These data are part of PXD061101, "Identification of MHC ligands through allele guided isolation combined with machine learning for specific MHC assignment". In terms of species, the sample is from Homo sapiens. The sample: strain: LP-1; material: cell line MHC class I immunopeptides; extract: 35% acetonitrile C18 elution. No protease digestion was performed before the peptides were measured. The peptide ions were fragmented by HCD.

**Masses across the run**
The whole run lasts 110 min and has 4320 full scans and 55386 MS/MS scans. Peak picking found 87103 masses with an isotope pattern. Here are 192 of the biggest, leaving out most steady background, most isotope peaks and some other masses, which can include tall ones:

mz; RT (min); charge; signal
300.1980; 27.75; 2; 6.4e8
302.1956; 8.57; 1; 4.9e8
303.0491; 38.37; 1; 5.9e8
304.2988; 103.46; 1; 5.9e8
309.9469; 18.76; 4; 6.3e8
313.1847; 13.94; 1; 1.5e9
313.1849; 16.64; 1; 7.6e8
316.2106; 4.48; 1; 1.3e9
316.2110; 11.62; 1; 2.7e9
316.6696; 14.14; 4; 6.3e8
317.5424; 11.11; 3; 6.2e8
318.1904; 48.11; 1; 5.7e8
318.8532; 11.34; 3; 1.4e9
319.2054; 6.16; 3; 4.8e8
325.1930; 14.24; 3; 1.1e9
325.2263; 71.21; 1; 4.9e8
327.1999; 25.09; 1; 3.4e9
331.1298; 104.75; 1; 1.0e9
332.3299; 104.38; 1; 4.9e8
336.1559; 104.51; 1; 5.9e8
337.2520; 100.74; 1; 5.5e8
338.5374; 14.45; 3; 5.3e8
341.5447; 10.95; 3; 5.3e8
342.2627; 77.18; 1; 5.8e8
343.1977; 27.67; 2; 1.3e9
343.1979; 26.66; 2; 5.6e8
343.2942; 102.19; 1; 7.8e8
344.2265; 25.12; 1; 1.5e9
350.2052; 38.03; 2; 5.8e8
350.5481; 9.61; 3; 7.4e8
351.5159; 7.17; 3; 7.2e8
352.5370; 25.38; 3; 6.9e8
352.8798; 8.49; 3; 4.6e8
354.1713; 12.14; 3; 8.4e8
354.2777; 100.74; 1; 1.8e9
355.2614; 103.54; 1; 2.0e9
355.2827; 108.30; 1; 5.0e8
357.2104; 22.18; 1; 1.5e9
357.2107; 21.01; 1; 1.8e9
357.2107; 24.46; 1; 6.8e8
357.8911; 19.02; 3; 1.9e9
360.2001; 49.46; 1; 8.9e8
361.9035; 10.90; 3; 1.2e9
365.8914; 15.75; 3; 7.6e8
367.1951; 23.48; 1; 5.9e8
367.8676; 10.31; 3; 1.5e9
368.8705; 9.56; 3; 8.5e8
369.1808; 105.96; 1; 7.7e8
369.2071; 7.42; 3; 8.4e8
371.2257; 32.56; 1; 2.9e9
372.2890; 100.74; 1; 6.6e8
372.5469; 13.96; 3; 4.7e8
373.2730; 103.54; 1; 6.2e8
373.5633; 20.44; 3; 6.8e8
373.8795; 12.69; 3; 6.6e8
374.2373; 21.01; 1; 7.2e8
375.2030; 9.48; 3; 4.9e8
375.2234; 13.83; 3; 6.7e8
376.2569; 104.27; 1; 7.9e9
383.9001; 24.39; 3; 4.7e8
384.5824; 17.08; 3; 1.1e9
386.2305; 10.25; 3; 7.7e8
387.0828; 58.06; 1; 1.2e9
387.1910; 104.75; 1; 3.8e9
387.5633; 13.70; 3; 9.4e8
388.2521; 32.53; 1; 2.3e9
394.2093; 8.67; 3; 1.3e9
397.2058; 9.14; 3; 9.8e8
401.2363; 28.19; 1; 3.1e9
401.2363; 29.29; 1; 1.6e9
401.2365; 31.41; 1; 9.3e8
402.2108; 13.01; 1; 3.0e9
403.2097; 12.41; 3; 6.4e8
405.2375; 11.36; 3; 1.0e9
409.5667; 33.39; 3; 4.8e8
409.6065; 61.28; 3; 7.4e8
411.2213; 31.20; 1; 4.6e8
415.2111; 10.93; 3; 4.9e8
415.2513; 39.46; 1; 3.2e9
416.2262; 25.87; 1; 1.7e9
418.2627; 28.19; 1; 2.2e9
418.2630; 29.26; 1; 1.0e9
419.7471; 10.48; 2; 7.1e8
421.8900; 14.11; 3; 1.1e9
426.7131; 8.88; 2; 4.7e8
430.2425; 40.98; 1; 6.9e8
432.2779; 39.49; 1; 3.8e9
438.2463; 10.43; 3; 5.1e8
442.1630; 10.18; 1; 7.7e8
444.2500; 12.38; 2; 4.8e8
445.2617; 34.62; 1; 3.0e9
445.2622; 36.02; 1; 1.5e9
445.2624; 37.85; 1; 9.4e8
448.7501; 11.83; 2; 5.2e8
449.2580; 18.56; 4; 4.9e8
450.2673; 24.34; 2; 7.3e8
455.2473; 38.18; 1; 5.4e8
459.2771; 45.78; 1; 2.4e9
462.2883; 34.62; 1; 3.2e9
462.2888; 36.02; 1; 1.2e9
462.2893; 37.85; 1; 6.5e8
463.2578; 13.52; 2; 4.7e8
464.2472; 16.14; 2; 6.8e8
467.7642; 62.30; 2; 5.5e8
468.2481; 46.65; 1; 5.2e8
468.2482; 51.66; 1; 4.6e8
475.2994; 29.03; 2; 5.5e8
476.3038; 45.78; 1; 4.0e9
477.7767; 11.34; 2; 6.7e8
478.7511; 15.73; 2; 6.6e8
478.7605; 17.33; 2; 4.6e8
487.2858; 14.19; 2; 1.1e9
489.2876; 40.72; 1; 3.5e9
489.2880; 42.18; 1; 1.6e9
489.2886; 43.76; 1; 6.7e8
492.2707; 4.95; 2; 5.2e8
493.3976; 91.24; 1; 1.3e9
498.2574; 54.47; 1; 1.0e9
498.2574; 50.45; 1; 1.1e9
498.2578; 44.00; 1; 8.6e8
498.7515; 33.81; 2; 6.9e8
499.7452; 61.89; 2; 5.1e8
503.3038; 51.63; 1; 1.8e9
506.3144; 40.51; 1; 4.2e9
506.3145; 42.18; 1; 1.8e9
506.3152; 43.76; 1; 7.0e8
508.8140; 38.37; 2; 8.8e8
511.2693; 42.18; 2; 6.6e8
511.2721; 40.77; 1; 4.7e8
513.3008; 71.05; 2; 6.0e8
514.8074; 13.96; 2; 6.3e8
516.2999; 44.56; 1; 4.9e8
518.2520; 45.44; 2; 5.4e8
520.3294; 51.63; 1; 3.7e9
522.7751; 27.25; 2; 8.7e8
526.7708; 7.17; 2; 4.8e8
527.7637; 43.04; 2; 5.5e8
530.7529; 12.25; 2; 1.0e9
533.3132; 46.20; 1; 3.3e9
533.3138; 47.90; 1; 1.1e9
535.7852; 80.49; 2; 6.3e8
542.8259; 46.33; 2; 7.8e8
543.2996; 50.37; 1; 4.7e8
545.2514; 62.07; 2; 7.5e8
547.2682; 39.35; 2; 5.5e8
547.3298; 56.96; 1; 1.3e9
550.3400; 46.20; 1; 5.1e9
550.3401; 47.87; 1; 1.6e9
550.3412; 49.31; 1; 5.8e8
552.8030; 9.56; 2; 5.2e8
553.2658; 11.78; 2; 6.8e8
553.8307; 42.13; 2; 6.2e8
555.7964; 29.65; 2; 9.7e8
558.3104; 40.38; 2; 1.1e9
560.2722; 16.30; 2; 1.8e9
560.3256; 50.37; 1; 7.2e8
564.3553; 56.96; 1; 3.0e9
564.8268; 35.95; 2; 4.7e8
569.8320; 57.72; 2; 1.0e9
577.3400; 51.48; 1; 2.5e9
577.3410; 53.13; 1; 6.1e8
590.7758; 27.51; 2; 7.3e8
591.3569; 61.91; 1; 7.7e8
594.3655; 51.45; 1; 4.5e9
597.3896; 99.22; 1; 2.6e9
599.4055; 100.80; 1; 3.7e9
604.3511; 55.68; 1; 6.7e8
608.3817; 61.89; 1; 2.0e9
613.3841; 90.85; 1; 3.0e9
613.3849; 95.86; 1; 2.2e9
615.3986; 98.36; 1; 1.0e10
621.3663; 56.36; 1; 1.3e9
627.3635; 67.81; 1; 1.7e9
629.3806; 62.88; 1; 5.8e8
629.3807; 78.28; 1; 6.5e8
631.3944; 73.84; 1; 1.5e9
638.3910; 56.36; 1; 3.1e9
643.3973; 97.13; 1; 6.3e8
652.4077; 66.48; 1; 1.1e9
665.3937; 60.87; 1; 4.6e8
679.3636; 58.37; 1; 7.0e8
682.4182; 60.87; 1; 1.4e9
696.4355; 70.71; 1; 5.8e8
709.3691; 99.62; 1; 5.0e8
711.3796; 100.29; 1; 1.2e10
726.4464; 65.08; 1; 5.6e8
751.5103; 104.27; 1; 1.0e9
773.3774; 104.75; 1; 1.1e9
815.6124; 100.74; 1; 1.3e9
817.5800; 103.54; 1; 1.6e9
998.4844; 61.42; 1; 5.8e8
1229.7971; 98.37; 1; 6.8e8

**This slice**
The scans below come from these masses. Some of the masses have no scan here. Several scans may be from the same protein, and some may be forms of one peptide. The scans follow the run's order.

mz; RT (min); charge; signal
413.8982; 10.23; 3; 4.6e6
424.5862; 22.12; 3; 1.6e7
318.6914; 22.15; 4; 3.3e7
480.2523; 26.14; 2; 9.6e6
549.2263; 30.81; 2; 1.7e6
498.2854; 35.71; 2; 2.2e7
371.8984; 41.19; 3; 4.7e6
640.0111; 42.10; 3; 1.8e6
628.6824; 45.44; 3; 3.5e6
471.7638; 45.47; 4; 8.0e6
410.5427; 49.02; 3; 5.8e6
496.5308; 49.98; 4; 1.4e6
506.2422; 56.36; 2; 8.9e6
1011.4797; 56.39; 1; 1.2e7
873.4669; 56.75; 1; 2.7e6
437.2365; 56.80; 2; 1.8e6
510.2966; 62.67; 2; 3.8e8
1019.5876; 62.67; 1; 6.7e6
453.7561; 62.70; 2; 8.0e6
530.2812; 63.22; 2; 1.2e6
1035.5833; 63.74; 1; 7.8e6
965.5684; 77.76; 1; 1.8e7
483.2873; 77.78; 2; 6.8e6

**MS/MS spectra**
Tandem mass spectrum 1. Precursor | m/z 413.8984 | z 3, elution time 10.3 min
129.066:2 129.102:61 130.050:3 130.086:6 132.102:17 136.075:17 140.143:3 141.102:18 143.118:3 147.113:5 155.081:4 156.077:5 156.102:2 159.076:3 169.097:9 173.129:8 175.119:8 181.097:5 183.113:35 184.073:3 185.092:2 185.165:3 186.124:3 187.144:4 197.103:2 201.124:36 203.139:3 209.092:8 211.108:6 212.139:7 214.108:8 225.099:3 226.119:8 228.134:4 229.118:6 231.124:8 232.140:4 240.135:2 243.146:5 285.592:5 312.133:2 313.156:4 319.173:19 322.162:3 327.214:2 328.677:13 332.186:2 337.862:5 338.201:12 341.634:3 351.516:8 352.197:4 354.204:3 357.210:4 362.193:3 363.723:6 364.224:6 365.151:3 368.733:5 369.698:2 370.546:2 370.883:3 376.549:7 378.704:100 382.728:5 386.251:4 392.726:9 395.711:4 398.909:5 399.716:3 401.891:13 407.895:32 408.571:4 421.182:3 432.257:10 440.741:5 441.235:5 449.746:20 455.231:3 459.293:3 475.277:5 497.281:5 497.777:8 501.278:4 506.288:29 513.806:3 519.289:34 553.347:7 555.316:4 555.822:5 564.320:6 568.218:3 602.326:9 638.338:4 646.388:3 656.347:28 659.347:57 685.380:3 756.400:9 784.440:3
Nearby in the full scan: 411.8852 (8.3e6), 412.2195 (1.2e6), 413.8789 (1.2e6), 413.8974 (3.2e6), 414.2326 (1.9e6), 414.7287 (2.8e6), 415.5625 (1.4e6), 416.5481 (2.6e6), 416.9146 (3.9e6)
Fragment ions: 175.119 (y1); 232.140 (y2); 319.173 (y3); 432.257 (y4); 519.289 (y5); 656.347 (y6); 328.677 (y6²⁺); 784.440 (y7); 392.726 (y7²⁺); 449.746 (y8²⁺); 506.288 (y9²⁺); 337.862 (y9³⁺); 555.822 (y10²⁺); 370.883 (y10³⁺); 229.118 (b2); 501.278 (y5-H2O); 638.338 (y6-H2O); 440.741 (y8-H2O²⁺); 441.235 (y8-NH3²⁺); 497.281 (y9-H2O²⁺); 497.777 (y9-NH3²⁺); 211.108 (b2-H2O); 352.197 (b6-H2O²⁺); 395.711 (b7-H2O²⁺); 201.124 (a2); 407.895 (p-H2O³⁺)
Best hit: EVLNKHSLSGR
Confidence in the match: very strong
Protein: Heterogeneous nuclear ribonucleoprotein M (HNRNPM, P52272)

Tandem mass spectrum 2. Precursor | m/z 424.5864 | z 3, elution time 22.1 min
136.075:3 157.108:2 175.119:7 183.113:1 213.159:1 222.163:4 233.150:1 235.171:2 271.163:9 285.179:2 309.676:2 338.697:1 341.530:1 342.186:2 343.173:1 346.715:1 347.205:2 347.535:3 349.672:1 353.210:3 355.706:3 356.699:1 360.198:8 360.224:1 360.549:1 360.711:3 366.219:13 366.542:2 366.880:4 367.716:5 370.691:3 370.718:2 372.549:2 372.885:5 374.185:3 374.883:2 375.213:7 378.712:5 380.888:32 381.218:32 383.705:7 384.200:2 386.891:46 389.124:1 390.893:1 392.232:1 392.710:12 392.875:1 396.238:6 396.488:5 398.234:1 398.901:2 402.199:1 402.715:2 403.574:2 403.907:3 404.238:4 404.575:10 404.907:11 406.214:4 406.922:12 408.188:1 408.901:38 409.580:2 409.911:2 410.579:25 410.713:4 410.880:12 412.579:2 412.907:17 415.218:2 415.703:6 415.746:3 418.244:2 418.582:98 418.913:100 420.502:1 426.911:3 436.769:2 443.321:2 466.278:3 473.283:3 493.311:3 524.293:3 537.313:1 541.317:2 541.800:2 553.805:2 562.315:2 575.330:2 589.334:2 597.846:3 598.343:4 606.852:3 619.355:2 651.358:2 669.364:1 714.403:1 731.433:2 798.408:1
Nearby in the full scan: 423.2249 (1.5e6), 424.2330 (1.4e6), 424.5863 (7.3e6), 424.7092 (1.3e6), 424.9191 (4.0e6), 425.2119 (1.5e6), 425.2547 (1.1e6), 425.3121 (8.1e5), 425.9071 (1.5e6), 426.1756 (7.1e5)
Fragment ions: 233.150 (y2); 575.330 (y4); 731.433 (y5); 366.219 (y5²⁺); 157.108 (b2²⁺); 541.317 (b4); 271.163 (b4²⁺); 714.403 (y5-NH3); 415.218 (y6-NH3²⁺); 524.293 (b4-NH3); 562.315 (b8-NH3²⁺); 418.582 (p-H2O³⁺); 418.913 (p-NH3³⁺)
Best hit: RRLDRRWTL
Confidence in the match: strong
Protein: SH3 and PX domain-containing protein 2A (SH3PXD2A, Q5TCZ1)

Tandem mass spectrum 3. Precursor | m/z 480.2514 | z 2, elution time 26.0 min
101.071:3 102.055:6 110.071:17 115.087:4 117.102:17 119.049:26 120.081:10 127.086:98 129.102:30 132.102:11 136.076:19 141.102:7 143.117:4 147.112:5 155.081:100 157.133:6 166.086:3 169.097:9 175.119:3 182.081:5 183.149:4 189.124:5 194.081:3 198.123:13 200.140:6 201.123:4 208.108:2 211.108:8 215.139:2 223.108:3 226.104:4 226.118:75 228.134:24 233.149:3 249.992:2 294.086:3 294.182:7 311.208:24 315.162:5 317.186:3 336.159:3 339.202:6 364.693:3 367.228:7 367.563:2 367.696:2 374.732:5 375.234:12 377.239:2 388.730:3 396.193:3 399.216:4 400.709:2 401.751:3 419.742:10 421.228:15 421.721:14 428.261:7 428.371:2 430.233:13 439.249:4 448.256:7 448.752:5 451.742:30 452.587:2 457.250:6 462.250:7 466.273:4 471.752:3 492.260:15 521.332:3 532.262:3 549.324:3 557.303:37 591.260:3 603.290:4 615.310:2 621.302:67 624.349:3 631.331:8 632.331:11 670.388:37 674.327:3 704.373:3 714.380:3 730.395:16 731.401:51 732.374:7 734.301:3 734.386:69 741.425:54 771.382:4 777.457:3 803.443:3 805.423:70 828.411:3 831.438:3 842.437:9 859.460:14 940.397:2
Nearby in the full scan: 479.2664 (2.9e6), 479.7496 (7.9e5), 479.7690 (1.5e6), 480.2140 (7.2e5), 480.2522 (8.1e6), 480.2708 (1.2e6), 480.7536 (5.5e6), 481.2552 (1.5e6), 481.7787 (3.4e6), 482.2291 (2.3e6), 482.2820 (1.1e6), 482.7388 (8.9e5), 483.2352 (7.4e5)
Fragment ions: 132.102 (y1); 189.124 (y2); 336.159 (y3); 492.260 (y4); 621.302 (y5); 734.386 (y6); 367.696 (y6²⁺); 805.423 (y7); 451.742 (y8²⁺); 155.081 (b2); 226.118 (b3); 339.202 (b4); 624.349 (b6); 771.382 (b7); 428.261 (y4-CH4SO); 557.303 (y5-CH4SO); 603.290 (y5-H2O); 670.388 (y6-CH4SO); 741.425 (y7-CH4SO); 419.742 (y8-CH4SO²⁺); 208.108 (b3-H2O); 127.086 (a2); 198.123 (a3); 311.208 (a4); 448.256 (p-CH4SO²⁺); 141.102 (int(PA-CO)); 169.097 (int(PA)); 102.055 (immonium E)
Best hit: GPAIERM[+15.9949]GL
Confidence in the match: very strong
Protein: Heterogeneous nuclear ribonucleoprotein M (HNRNPM, P52272)

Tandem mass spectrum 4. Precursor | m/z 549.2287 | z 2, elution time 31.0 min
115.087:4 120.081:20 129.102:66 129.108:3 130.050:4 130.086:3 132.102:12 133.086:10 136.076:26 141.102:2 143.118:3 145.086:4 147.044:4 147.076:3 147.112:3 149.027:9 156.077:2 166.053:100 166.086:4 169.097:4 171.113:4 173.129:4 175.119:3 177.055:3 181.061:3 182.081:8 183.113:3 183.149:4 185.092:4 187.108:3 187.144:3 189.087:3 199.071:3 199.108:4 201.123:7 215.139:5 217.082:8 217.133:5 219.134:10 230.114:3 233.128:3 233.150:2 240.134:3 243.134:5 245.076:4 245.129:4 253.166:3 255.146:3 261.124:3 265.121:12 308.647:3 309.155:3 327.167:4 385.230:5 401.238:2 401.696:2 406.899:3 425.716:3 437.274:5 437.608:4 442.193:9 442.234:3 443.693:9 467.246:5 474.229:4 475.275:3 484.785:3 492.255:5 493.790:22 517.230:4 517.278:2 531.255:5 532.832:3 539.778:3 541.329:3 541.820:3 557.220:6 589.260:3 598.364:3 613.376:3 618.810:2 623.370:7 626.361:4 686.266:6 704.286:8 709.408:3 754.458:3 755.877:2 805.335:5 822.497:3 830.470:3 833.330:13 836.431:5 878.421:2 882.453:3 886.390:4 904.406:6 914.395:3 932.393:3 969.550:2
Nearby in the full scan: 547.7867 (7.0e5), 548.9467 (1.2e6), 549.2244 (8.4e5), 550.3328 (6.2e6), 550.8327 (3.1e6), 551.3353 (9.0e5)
Fragment ions: 166.053 (y1); 265.121 (y2); 245.129 (b2); 474.229 (b4); 589.260 (b5); 704.286 (b6); 833.330 (b7); 932.393 (b8); 201.123 (y2-CH4SO); 914.395 (b8-H2O); 217.133 (a2); 805.335 (a7); 904.406 (a8); 517.230 (p-CH4SO²⁺); 309.155 (int(PTQ-H2O)); 327.167 (int(PTQ)); 442.193 (int(PTQD)); 557.220 (int(PTQDD)); 686.266 (int(PTQDDE)); 120.081 (immonium F)
Best hit: FPTQDDEVM[+15.9949]
Confidence in the match: moderate
Protein: Probable ATP-dependent RNA helicase DDX47 (DDX47, Q9H0S4), if the peptide is right

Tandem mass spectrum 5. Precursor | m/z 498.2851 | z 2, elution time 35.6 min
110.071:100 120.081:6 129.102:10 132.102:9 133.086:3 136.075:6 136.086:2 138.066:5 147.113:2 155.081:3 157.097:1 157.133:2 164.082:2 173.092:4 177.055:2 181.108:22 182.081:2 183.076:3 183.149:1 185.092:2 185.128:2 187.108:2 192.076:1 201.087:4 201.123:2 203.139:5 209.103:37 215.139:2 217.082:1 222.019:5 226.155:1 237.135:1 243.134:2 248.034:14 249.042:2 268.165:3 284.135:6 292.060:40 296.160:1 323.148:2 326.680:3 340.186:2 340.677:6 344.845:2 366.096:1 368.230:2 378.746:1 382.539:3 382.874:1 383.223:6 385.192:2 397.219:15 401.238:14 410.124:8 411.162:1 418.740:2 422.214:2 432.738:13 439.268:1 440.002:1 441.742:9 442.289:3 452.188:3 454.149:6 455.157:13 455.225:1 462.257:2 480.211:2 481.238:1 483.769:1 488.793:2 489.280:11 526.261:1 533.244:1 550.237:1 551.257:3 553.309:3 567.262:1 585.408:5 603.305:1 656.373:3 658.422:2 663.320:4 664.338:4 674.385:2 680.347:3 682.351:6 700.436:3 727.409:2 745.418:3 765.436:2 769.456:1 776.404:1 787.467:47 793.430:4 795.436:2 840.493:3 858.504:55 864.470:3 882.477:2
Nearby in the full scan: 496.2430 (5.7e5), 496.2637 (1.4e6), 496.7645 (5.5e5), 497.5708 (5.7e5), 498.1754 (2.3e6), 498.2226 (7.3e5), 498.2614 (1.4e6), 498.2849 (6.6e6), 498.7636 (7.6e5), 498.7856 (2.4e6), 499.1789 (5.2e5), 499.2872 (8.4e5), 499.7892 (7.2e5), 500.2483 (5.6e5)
Fragment ions: 132.102 (y1); 203.139 (y2); 585.408 (y5); 700.436 (y6); 787.467 (y7); 858.504 (y8); 209.103 (b2); 411.162 (b4); 567.262 (b5); 284.135 (b5²⁺); 680.347 (b6); 340.677 (b6²⁺); 793.430 (b7); 397.219 (b7²⁺); 864.470 (b8); 432.738 (b8²⁺); 185.128 (y2-H2O); 769.456 (y7-H2O); 840.493 (y8-H2O); 550.237 (b5-NH3); 663.320 (b6-NH3); 776.404 (b7-NH3); 181.108 (a2); 765.436 (a7); 489.280 (p-H2O²⁺); 110.071 (immonium H)
Best hit: HASDRIIAL
Confidence in the match: very strong
Protein: Transketolase (TKT, P29401)

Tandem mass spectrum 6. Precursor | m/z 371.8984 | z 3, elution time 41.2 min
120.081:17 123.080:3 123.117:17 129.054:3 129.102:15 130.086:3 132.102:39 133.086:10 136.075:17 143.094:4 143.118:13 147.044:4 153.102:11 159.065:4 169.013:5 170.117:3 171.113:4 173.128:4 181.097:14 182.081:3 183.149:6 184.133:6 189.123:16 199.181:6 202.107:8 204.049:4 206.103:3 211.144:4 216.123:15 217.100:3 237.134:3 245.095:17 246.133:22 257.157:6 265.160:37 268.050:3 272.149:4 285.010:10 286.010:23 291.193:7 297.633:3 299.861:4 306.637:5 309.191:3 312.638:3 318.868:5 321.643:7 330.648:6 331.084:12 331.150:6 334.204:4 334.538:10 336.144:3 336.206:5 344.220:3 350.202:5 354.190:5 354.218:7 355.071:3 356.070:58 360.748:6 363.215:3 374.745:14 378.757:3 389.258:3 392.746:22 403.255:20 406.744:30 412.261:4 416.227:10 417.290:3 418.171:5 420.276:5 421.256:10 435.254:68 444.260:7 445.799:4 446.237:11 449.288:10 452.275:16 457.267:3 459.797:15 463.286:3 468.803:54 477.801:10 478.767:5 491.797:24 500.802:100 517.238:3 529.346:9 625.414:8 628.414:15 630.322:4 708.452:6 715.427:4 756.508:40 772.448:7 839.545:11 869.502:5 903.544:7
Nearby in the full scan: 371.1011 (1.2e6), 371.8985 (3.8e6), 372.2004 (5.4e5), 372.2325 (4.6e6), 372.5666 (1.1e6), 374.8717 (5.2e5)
Fragment ions: 132.102 (y1); 189.123 (y2); 529.346 (y5); 628.414 (y6); 756.508 (y7); 378.757 (y7²⁺); 903.544 (y8); 452.275 (y8²⁺); 500.802 (y9²⁺); 334.204 (y9³⁺); 211.144 (b2); 406.744 (b7²⁺); 463.286 (b8²⁺); 491.797 (b9²⁺); 171.113 (y2-H2O); 839.545 (y8-CH4SO); 420.276 (y8-CH4SO²⁺); 468.803 (y9-CH4SO²⁺); 183.149 (a2)
Best hit: LPM[+15.9949]KVRALGL
Confidence in the match: very strong
Protein: Large ribosomal subunit protein uL4m (MRPL4, Q9BYD3)

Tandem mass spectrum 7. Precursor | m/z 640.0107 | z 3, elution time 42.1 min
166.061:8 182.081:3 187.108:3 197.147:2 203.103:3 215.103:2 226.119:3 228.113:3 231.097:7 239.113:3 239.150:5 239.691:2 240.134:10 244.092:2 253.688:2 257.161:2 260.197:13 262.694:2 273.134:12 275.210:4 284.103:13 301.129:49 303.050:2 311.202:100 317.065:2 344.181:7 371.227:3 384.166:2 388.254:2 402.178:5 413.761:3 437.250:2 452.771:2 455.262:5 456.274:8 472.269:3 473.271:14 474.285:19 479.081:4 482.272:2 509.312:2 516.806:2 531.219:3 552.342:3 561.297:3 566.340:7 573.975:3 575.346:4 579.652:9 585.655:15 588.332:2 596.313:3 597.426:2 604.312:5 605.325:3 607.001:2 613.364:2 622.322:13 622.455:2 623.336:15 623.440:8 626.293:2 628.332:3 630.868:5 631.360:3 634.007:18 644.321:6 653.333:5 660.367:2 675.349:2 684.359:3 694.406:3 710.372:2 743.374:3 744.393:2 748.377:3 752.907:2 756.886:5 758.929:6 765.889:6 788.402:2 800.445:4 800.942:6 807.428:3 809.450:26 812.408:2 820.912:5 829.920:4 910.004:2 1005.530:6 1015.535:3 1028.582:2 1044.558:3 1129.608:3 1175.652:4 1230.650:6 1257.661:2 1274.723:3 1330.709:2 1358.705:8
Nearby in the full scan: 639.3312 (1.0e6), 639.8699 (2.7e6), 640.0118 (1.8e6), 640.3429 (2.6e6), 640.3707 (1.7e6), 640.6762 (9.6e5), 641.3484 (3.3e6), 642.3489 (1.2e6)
Fragment ions: 260.197 (y2); 388.254 (y3); 613.364 (y5); 1028.582 (y9); 1175.652 (y10); 588.332 (y10²⁺); 1274.723 (y11); 694.406 (y12²⁺); 758.929 (y13²⁺); 809.450 (y14²⁺); 585.655 (y15³⁺); 301.129 (b2); 402.178 (b3); 531.219 (b4); 743.374 (b6); 653.333 (b11²⁺); 765.889 (b13²⁺); 829.920 (b14²⁺); 371.227 (y3-NH3); 800.445 (y14-H2O²⁺); 800.942 (y14-NH3²⁺); 384.166 (b3-H2O); 626.293 (b5-H2O); 756.886 (b13-H2O²⁺); 820.912 (b14-H2O²⁺); 273.134 (a2); 634.007 (p-H2O³⁺); 344.181 (int(TEI)); 474.285 (int(VFAR)); 482.272 (int(PQQK))
Best hit: YHTEIVFARTSPQQKL
Confidence in the match: very strong
Protein: Sodium/potassium-transporting ATPase subunit alpha-1 (ATP1A1, P05023)

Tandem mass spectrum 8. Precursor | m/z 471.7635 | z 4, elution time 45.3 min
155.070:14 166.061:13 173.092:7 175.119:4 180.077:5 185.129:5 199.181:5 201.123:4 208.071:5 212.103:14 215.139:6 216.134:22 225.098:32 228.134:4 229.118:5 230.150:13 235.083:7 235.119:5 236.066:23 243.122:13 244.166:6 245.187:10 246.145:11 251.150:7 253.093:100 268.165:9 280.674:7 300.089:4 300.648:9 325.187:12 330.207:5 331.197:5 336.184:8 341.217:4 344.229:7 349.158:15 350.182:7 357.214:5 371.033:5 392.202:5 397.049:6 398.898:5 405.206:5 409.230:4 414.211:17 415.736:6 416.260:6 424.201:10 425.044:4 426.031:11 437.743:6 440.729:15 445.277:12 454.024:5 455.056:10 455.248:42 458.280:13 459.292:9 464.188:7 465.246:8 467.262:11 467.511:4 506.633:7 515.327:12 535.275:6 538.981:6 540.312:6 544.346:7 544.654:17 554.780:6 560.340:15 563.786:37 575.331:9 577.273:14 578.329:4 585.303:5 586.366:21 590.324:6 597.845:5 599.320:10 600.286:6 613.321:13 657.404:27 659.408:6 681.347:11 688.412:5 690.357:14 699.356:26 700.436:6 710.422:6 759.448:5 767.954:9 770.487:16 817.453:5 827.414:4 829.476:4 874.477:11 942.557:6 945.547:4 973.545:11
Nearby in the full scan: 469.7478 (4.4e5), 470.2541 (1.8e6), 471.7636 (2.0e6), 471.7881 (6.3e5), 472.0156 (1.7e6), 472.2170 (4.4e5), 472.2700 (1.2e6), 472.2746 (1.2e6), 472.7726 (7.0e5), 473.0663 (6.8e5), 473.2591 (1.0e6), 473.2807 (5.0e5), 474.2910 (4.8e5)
Fragment ions: 244.166 (y2); 331.197 (y3); 459.292 (y4); 230.150 (y4²⁺); 560.340 (y5); 280.674 (y5²⁺); 659.408 (y6); 330.207 (y6²⁺); 597.845 (y11²⁺); 398.898 (y11³⁺); 767.954 (y14²⁺); 544.654 (y15³⁺); 253.093 (b2); 464.188 (b4); 577.273 (b5); 690.357 (b6); 827.414 (b7); 414.211 (b7²⁺); 535.275 (b9²⁺); 563.786 (b10²⁺); 613.321 (b11²⁺); 590.324 (b16³⁺); 235.083 (b2-H2O); 405.206 (b7-H2O²⁺); 554.780 (b10-H2O²⁺); 225.098 (a2); 467.262 (p-H2O⁴⁺); 467.511 (p-NH3⁴⁺); 325.187 (int(PNI)); 341.217 (int(NII)); 344.229 (int(KSK)); 357.214 (int(GVVT)); 445.277 (int(TKSK)); 575.331 (int(PNIIH)); 688.412 (int(PNIIHL))
Best hit: DHPNIIHLEGVVTKSKP
Confidence in the match: very strong
Protein: Ephrin type-A receptor 5 (EPHA5, P54756)

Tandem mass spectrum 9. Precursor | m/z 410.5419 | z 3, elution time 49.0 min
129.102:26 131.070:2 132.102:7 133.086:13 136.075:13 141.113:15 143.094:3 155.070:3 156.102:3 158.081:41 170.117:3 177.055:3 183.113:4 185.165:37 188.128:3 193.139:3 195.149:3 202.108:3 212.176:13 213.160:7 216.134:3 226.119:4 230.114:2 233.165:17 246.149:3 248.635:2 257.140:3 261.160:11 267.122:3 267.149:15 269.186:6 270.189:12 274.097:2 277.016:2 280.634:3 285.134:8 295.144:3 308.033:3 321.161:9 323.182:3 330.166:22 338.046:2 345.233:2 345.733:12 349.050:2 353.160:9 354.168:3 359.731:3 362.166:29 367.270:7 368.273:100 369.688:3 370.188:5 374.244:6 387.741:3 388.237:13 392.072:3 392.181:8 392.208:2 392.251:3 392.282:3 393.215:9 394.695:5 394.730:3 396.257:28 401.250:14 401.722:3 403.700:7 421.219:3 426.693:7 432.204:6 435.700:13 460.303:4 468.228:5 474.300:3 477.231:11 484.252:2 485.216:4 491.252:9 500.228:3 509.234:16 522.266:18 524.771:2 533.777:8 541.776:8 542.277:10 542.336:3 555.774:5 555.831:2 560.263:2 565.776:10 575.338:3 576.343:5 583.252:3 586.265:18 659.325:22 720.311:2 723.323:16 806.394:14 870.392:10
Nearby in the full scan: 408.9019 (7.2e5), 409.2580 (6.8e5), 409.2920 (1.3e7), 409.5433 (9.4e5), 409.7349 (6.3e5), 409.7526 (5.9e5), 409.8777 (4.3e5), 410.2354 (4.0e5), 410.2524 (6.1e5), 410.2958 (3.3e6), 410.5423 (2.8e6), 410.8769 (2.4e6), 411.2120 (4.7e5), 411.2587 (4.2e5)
Fragment ions: 485.216 (y3); 586.265 (y4); 723.323 (y5); 362.166 (y5²⁺); 870.392 (y6); 435.700 (y6²⁺); 509.234 (y7²⁺); 565.776 (y8²⁺); 213.160 (b2); 524.771 (b8²⁺); 421.219 (y3-CH4SO); 522.266 (y4-CH4SO); 659.325 (y5-CH4SO); 330.166 (y5-CH4SO²⁺); 353.160 (y5-H2O²⁺); 806.394 (y6-CH4SO); 403.700 (y6-CH4SO²⁺); 426.693 (y6-H2O²⁺); 477.231 (y7-CH4SO²⁺); 500.228 (y7-H2O²⁺); 533.777 (y8-CH4SO²⁺); 195.149 (b2-H2O); 185.165 (a2); 432.204 (int(FFH)); 136.075 (immonium Y)
Best hit: VLFFHTM[+15.9949]RY
Confidence in the match: very strong
Protein: Transketolase (TKT, P29401)

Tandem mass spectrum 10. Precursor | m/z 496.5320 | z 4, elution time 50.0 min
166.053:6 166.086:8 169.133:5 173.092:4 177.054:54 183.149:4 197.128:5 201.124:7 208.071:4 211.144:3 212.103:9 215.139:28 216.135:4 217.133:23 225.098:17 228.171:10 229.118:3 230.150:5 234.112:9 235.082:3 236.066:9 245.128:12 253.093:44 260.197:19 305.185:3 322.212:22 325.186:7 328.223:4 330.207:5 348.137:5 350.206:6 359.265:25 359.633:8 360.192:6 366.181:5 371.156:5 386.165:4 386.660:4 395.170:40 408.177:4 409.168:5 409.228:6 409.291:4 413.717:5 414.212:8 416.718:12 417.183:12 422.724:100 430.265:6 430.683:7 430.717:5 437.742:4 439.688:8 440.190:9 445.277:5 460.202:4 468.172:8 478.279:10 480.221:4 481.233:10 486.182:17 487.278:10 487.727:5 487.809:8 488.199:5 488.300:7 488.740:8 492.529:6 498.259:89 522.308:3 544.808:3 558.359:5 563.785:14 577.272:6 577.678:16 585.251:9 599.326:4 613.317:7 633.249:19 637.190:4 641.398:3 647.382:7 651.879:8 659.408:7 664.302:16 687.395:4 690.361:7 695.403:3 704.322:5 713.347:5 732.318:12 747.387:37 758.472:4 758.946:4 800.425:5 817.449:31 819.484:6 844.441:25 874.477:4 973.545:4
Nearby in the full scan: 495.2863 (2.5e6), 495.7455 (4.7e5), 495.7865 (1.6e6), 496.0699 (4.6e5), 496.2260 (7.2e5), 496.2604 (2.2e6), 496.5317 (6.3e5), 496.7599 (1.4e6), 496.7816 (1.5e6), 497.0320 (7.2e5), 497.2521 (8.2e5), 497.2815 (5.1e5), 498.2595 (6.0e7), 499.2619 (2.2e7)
Relative to scan 8, this peptide measures about 99.07 Da heavier. Recurring here: that scan's b2, b5, b6, b7²⁺, b10²⁺ and b11²⁺. Moved by the same mass, divided by the ion's charge: scan 8's y3 to 430.265 (y4 here), y4 to 558.359 (y5 here), y5 to 659.408 (y6 here), y5²⁺ to 330.207 (y6²⁺ here), y6 to 758.472 (y7 here).
Fragment ions: 215.139 (y2); 430.265 (y4); 558.359 (y5); 659.408 (y6); 330.207 (y6²⁺); 758.472 (y7); 522.308 (y10²⁺); 647.382 (y12²⁺); 577.678 (y16³⁺); 253.093 (b2); 577.272 (b5); 690.361 (b6); 414.212 (b7²⁺); 563.785 (b10²⁺); 613.317 (b11²⁺); 197.128 (y2-H2O); 641.398 (y6-H2O); 695.403 (y13-NH3²⁺); 235.082 (b2-H2O); 225.098 (a2)
Best hit: DHPNIIHLEGVVTKSKPV
Confidence in the match: very strong
Protein: Ephrin type-A receptor 5 (EPHA5, P54756)
Likely also present: FPGSEDVKL, 2+, precursor 496.26. Ions: 245.128 (b2); 260.197 (y2); 359.265 (y3); 633.249 (b6); 732.318 (b7); 747.387 (y7); 844.441 (y8)

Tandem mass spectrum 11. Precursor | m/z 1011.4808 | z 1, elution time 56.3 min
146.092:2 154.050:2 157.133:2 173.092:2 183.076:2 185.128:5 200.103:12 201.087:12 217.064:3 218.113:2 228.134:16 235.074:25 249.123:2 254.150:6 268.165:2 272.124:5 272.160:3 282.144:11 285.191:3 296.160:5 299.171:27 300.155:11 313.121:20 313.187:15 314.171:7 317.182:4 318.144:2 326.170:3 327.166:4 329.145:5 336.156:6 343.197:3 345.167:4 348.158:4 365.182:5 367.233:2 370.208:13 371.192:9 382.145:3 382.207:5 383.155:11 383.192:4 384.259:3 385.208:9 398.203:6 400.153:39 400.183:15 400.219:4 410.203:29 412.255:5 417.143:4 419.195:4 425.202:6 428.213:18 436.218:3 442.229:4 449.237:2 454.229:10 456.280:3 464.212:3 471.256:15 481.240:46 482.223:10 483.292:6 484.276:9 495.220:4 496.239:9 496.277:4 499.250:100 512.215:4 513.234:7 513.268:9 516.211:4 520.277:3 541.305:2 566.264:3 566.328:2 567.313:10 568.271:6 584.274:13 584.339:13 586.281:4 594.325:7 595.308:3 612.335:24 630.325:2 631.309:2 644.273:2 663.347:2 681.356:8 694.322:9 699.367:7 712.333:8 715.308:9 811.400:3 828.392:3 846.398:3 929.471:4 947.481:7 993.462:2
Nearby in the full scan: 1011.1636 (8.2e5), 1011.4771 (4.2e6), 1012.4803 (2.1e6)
Fragment ions: 313.121 (y2); 400.153 (y3); 513.234 (y4); 584.274 (y5); 712.333 (y6); 811.400 (y7); 201.087 (b2); 300.155 (b3); 428.213 (b4); 499.250 (b5); 612.335 (b6); 699.367 (b7); 846.398 (b8); 249.123 (y2-CH4SO); 336.156 (y3-CH4SO); 382.145 (y3-H2O); 449.237 (y4-CH4SO); 520.277 (y5-CH4SO); 566.264 (y5-H2O); 694.322 (y6-H2O); 410.203 (b4-H2O); 481.240 (b5-H2O); 482.223 (b5-NH3); 594.325 (b6-H2O); 595.308 (b6-NH3); 681.356 (b7-H2O); 828.392 (b8-H2O); 173.092 (a2); 272.160 (a3); 400.219 (a4); 471.256 (a5); 584.339 (a6); 947.481 (p-CH4SO); 993.462 (p-H2O); 157.133 (int(AI-CO)); 185.128 (int(AI)); 200.103 (int(QA)); 217.064 (int(SM[+15.9949]-H2O)); 228.134 (int(VQ)); 235.074 (int(SM[+15.9949])); 299.171 (int(AVQ)); 313.187 (int(QAI)); 348.158 (int(ISM[+15.9949])); 370.208 (int(AVQA)); 412.255 (int(VQAI)); 419.195 (int(AISM[+15.9949]))
Best hit: EAVQAISM[+15.9949]F
Confidence in the match: very strong
Protein: Heterogeneous nuclear ribonucleoprotein M (HNRNPM, P52272) (or a close relative)

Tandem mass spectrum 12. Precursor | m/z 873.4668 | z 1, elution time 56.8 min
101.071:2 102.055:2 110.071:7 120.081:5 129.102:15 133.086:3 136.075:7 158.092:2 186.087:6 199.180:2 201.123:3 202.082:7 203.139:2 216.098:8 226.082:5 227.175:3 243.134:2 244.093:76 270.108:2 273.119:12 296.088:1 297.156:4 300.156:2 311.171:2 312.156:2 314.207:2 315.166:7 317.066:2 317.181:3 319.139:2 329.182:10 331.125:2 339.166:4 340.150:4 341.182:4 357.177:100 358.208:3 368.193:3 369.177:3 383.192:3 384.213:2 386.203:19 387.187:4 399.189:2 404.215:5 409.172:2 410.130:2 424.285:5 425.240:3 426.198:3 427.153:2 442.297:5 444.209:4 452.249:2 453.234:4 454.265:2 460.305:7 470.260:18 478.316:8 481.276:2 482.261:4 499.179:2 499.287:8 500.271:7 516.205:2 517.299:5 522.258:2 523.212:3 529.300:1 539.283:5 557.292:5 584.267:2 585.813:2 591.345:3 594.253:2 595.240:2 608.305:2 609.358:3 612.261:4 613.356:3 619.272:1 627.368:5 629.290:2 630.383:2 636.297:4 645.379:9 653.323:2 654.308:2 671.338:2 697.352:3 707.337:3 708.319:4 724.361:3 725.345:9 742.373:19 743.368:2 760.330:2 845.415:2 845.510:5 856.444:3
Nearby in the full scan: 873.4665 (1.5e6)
Fragment ions: 203.139 (y2); 317.181 (y3); 404.215 (y4); 517.299 (y5); 630.383 (y6); 244.093 (b2); 357.177 (b3); 470.260 (b4); 557.292 (b5); 671.338 (b6); 742.373 (b7); 386.203 (y4-H2O); 387.187 (y4-NH3); 499.287 (y5-H2O); 500.271 (y5-NH3); 613.356 (y6-NH3); 452.249 (b4-H2O); 453.234 (b4-NH3); 539.283 (b5-H2O); 653.323 (b6-H2O); 654.308 (b6-NH3); 724.361 (b7-H2O); 725.345 (b7-NH3); 216.098 (a2); 329.182 (a3); 529.300 (a5); 856.444 (p-NH3); 158.092 (int(NA-CO)); 186.087 (int(NA)); 199.180 (int(IL-CO)); 201.123 (int(LS)); 202.082 (int(SN)); 227.175 (int(IL)); 243.134 (int(EI)); 273.119 (int(SNA)); 297.156 (int(LSN-H2O)); 314.207 (int(ILS)); 315.166 (int(LSN)); 102.055 (immonium E)
Best hit: NEILSNAL
Confidence in the match: very strong
Protein: Heterogeneous nuclear ribonucleoprotein M (HNRNPM, P52272)

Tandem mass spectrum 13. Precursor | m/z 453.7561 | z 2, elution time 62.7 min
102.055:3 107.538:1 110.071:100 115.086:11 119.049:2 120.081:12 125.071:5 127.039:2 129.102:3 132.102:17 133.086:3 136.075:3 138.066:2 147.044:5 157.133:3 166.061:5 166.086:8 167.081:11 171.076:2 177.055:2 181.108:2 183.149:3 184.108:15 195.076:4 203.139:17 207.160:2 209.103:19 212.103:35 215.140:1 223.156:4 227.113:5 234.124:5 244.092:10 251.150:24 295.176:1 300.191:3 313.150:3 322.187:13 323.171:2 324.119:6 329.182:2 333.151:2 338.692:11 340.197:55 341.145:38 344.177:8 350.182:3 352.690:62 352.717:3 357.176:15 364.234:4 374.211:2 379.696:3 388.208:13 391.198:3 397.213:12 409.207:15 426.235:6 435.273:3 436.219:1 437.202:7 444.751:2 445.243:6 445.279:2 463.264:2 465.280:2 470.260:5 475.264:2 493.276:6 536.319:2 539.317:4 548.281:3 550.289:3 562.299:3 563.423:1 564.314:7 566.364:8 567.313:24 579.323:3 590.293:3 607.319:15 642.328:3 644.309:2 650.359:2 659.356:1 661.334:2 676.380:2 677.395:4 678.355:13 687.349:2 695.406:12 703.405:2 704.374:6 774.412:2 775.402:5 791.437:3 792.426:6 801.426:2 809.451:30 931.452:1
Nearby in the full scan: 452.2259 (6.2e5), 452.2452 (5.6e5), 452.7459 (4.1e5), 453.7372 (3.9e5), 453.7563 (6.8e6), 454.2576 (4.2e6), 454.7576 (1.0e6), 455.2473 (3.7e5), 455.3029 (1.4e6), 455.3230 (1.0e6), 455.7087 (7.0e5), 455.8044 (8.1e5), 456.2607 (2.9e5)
Fragment ions: 132.102 (y1); 203.139 (y2); 340.197 (y3); 566.364 (y5); 695.406 (y6); 809.451 (y7); 212.103 (b2); 341.145 (b3); 567.313 (b5); 704.374 (b6); 352.690 (b6²⁺); 775.402 (b7); 388.208 (b7²⁺); 322.187 (y3-H2O); 435.273 (y4-H2O); 677.395 (y6-H2O); 791.437 (y7-H2O); 792.426 (y7-NH3); 195.076 (b2-NH3); 324.119 (b3-NH3); 436.219 (b4-H2O); 437.202 (b4-NH3); 550.289 (b5-NH3); 687.349 (b6-NH3); 344.177 (b6-NH3²⁺); 379.696 (b7-NH3²⁺); 184.108 (a2); 313.150 (a3); 539.317 (a5); 676.380 (a6); 444.751 (p-H2O²⁺); 445.243 (p-NH3²⁺); 181.108 (int(HA-CO)); 209.103 (int(HA)); 223.156 (int(IH-CO)); 244.092 (int(NE)); 251.150 (int(IH)); 357.176 (int(NEI)); 364.234 (int(IIH)); 470.260 (int(NEII)); 493.276 (int(EIIH)); 102.055 (immonium E); 110.071 (immonium H)
Best hit: PNEIIHAL
Confidence in the match: very strong
Protein: Heterogeneous nuclear ribonucleoprotein M (HNRNPM, P52272)

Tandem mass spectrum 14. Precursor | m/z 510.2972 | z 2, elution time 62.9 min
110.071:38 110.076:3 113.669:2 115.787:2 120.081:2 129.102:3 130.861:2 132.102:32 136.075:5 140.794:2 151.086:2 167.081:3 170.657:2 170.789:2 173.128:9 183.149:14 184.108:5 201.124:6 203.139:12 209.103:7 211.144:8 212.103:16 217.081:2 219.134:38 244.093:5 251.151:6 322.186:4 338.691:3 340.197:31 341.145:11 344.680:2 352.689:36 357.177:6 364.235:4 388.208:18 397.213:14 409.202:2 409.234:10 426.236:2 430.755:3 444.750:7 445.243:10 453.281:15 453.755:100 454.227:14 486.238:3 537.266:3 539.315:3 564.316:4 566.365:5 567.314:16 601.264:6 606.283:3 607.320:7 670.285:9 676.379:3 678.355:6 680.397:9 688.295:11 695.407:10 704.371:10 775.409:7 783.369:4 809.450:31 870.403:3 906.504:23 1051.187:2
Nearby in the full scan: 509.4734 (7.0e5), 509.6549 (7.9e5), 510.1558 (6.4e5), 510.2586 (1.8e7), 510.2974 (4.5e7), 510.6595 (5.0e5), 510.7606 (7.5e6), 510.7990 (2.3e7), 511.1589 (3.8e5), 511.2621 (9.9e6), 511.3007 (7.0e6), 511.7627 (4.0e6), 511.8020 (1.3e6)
Compared with scan 13, this peptide measures about 113.08 Da heavier. The peaks in common include that scan's y1, y2, y3, y5, y6 and y7. Shifted by that mass, divided by the ion's charge: scan 13's b3 to 454.227 (b4 here), b5 to 680.397 (b6 here), b6²⁺ to 409.234 (b7²⁺ here), b7²⁺ to 444.750 (b8²⁺ here).
Fragment ions: 132.102 (y1); 203.139 (y2); 340.197 (y3); 453.281 (y4); 566.365 (y5); 695.407 (y6); 809.450 (y7); 906.504 (y8); 453.755 (y8²⁺); 211.144 (b2); 454.227 (b4); 567.314 (b5); 680.397 (b6); 409.234 (b7²⁺); 444.750 (b8²⁺); 322.186 (y3-H2O); 445.243 (y8-NH3²⁺); 183.149 (a2); 426.236 (a4); 539.315 (a5); 184.108 (int(PN-CO)); 209.103 (int(HA)); 212.103 (int(PN)); 244.093 (int(NE)); 251.151 (int(IH)); 341.145 (int(PNE)); 357.177 (int(NEI)); 364.235 (int(IIH)); 704.371 (int(PNEIIH)); 110.071 (immonium H)
Best hit: IPNEIIHAL
Confidence in the match: very strong
Protein: Heterogeneous nuclear ribonucleoprotein M (HNRNPM, P52272)

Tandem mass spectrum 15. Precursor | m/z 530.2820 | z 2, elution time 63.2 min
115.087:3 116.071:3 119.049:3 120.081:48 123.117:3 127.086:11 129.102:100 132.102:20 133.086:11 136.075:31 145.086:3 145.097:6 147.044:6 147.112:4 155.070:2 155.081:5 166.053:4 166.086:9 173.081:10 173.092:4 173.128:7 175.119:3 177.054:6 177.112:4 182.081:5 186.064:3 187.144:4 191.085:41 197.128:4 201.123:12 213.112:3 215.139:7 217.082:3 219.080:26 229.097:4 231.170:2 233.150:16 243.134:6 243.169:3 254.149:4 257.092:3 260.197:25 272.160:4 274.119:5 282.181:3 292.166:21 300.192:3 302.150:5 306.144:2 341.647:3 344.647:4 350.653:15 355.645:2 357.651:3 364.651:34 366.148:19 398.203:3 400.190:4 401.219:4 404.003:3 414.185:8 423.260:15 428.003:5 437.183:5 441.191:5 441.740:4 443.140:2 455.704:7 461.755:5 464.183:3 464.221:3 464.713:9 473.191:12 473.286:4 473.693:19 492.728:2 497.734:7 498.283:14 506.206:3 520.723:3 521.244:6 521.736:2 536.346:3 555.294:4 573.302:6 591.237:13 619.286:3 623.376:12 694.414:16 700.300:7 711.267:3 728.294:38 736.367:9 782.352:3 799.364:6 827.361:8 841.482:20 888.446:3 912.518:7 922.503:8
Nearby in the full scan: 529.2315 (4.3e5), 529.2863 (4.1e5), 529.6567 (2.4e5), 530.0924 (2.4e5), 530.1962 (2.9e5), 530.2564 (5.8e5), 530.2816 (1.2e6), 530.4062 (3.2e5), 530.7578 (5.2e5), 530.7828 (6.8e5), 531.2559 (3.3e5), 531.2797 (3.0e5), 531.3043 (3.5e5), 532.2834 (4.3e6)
Fragment ions: 132.102 (y1); 260.197 (y2); 423.260 (y3); 536.346 (y4); 623.376 (y5); 694.414 (y6); 841.482 (y7); 912.518 (y8); 219.080 (b2); 366.148 (b3); 437.183 (b4); 243.169 (y2-NH3); 155.081 (b2-CH4SO); 302.150 (b3-CH4SO); 506.206 (b5-H2O); 573.302 (b6-CH4SO); 619.286 (b6-H2O); 736.367 (b7-CH4SO); 782.352 (b7-H2O); 191.085 (a2); 498.283 (p-CH4SO²⁺); 254.149 (int(ASI-H2O)); 272.160 (int(ASI)); 306.144 (int(FAS)); 120.081 (immonium F); 136.075 (immonium Y)
Best hit: M[+15.9949]AFASIYKL
Confidence in the match: very strong
Protein: Transketolase (TKT, P29401)

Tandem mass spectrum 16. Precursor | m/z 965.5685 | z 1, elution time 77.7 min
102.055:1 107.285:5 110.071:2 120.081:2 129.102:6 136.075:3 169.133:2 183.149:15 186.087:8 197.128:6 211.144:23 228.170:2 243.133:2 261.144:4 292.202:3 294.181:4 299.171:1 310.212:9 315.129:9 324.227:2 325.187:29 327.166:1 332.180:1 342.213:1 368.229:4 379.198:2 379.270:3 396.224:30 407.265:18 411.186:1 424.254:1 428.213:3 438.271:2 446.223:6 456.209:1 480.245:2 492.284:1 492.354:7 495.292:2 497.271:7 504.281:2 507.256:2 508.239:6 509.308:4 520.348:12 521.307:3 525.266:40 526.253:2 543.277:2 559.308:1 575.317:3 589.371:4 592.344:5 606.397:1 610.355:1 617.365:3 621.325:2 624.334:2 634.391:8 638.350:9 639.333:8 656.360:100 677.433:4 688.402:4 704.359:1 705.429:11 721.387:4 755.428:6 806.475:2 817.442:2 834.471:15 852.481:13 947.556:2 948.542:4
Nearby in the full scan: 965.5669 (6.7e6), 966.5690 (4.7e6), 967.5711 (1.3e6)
Fragment ions: 261.144 (y2); 332.180 (y3); 446.223 (y4); 559.308 (y5); 656.360 (y6); 755.428 (y7); 852.481 (y8); 211.144 (b2); 310.212 (b3); 407.265 (b4); 520.348 (b5); 634.391 (b6); 705.429 (b7); 834.471 (b8); 243.133 (y2-H2O); 428.213 (y4-H2O); 638.350 (y6-H2O); 639.333 (y6-NH3); 617.365 (b6-NH3); 688.402 (b7-NH3); 817.442 (b8-NH3); 183.149 (a2); 379.270 (a4); 492.354 (a5); 606.397 (a6); 677.433 (a7); 806.475 (a8); 947.556 (p-H2O); 948.542 (p-NH3); 169.133 (int(PV-CO)); 186.087 (int(NA)); 197.128 (int(PV)); 294.181 (int(PVP)); 299.171 (int(INA)); 315.129 (int(NAE)); 325.187 (int(PIN)); 396.224 (int(PINA)); 424.254 (int(VPIN)); 521.307 (int(PVPIN)); 525.266 (int(PINAE)); 592.344 (int(PVPINA)); 102.055 (immonium E)
Best hit: IPVPINAEL
Confidence in the match: very strong
Protein: TATA-binding protein-associated factor 172 (BTAF1, O14981)

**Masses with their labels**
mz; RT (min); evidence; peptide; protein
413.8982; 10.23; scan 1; EVLNKHSLSGR; HNRNPM
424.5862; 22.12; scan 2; RRLDRRWTL; SH3PXD2A
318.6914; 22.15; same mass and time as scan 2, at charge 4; RRLDRRWTL; SH3PXD2A
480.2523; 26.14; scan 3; GPAIERM[+15.9949]GL; HNRNPM
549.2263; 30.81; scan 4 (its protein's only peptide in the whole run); FPTQDDEVM[+15.9949] (uncertain); DDX47, if the peptide is right (rests on one peptide)
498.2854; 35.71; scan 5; HASDRIIAL; TKT
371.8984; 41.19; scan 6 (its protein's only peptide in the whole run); LPM[+15.9949]KVRALGL; MRPL4 (rests on one peptide)
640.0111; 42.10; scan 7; YHTEIVFARTSPQQKL; ATP1A1
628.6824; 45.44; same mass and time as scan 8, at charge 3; DHPNIIHLEGVVTKSKP; EPHA5
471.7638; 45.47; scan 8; DHPNIIHLEGVVTKSKP; EPHA5
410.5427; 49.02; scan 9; VLFFHTM[+15.9949]RY; TKT
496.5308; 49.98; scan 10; DHPNIIHLEGVVTKSKPV; EPHA5
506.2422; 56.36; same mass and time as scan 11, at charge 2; EAVQAISM[+15.9949]F; HNRNPM (or a close relative)
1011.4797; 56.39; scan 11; EAVQAISM[+15.9949]F; HNRNPM (or a close relative)
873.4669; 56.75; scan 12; NEILSNAL; HNRNPM
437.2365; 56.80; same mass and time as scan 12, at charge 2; NEILSNAL; HNRNPM
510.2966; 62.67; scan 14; IPNEIIHAL; HNRNPM
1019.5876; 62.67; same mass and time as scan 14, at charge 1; IPNEIIHAL; HNRNPM
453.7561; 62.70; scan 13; PNEIIHAL; HNRNPM
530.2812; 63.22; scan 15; M[+15.9949]AFASIYKL; TKT
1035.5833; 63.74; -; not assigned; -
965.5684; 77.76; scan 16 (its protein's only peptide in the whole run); IPVPINAEL; BTAF1 (rests on one peptide)
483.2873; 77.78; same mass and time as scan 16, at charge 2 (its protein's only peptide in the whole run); IPVPINAEL; BTAF1 (rests on one peptide)

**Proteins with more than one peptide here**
- Scans 1, 3, 11, 12, 13 and 14: 6 peptides of Heterogeneous nuclear ribonucleoprotein M (HNRNPM, P52272). These scans cover residues 130-140, 189-197, 256-264, 373-380 and 519-527 of its 730 residues. 1 of the peptides could also come from a close relative.
- Scans 5, 9 and 15: 3 peptides of Transketolase (TKT, P29401). These scans cover residues 50-58, 167-175 and 330-338 of its 623 residues.
- Scans 8 and 10: 2 peptides of Ephrin type-A receptor 5 (EPHA5, P54756). These scans cover residues 732-749 of its 1037 residues.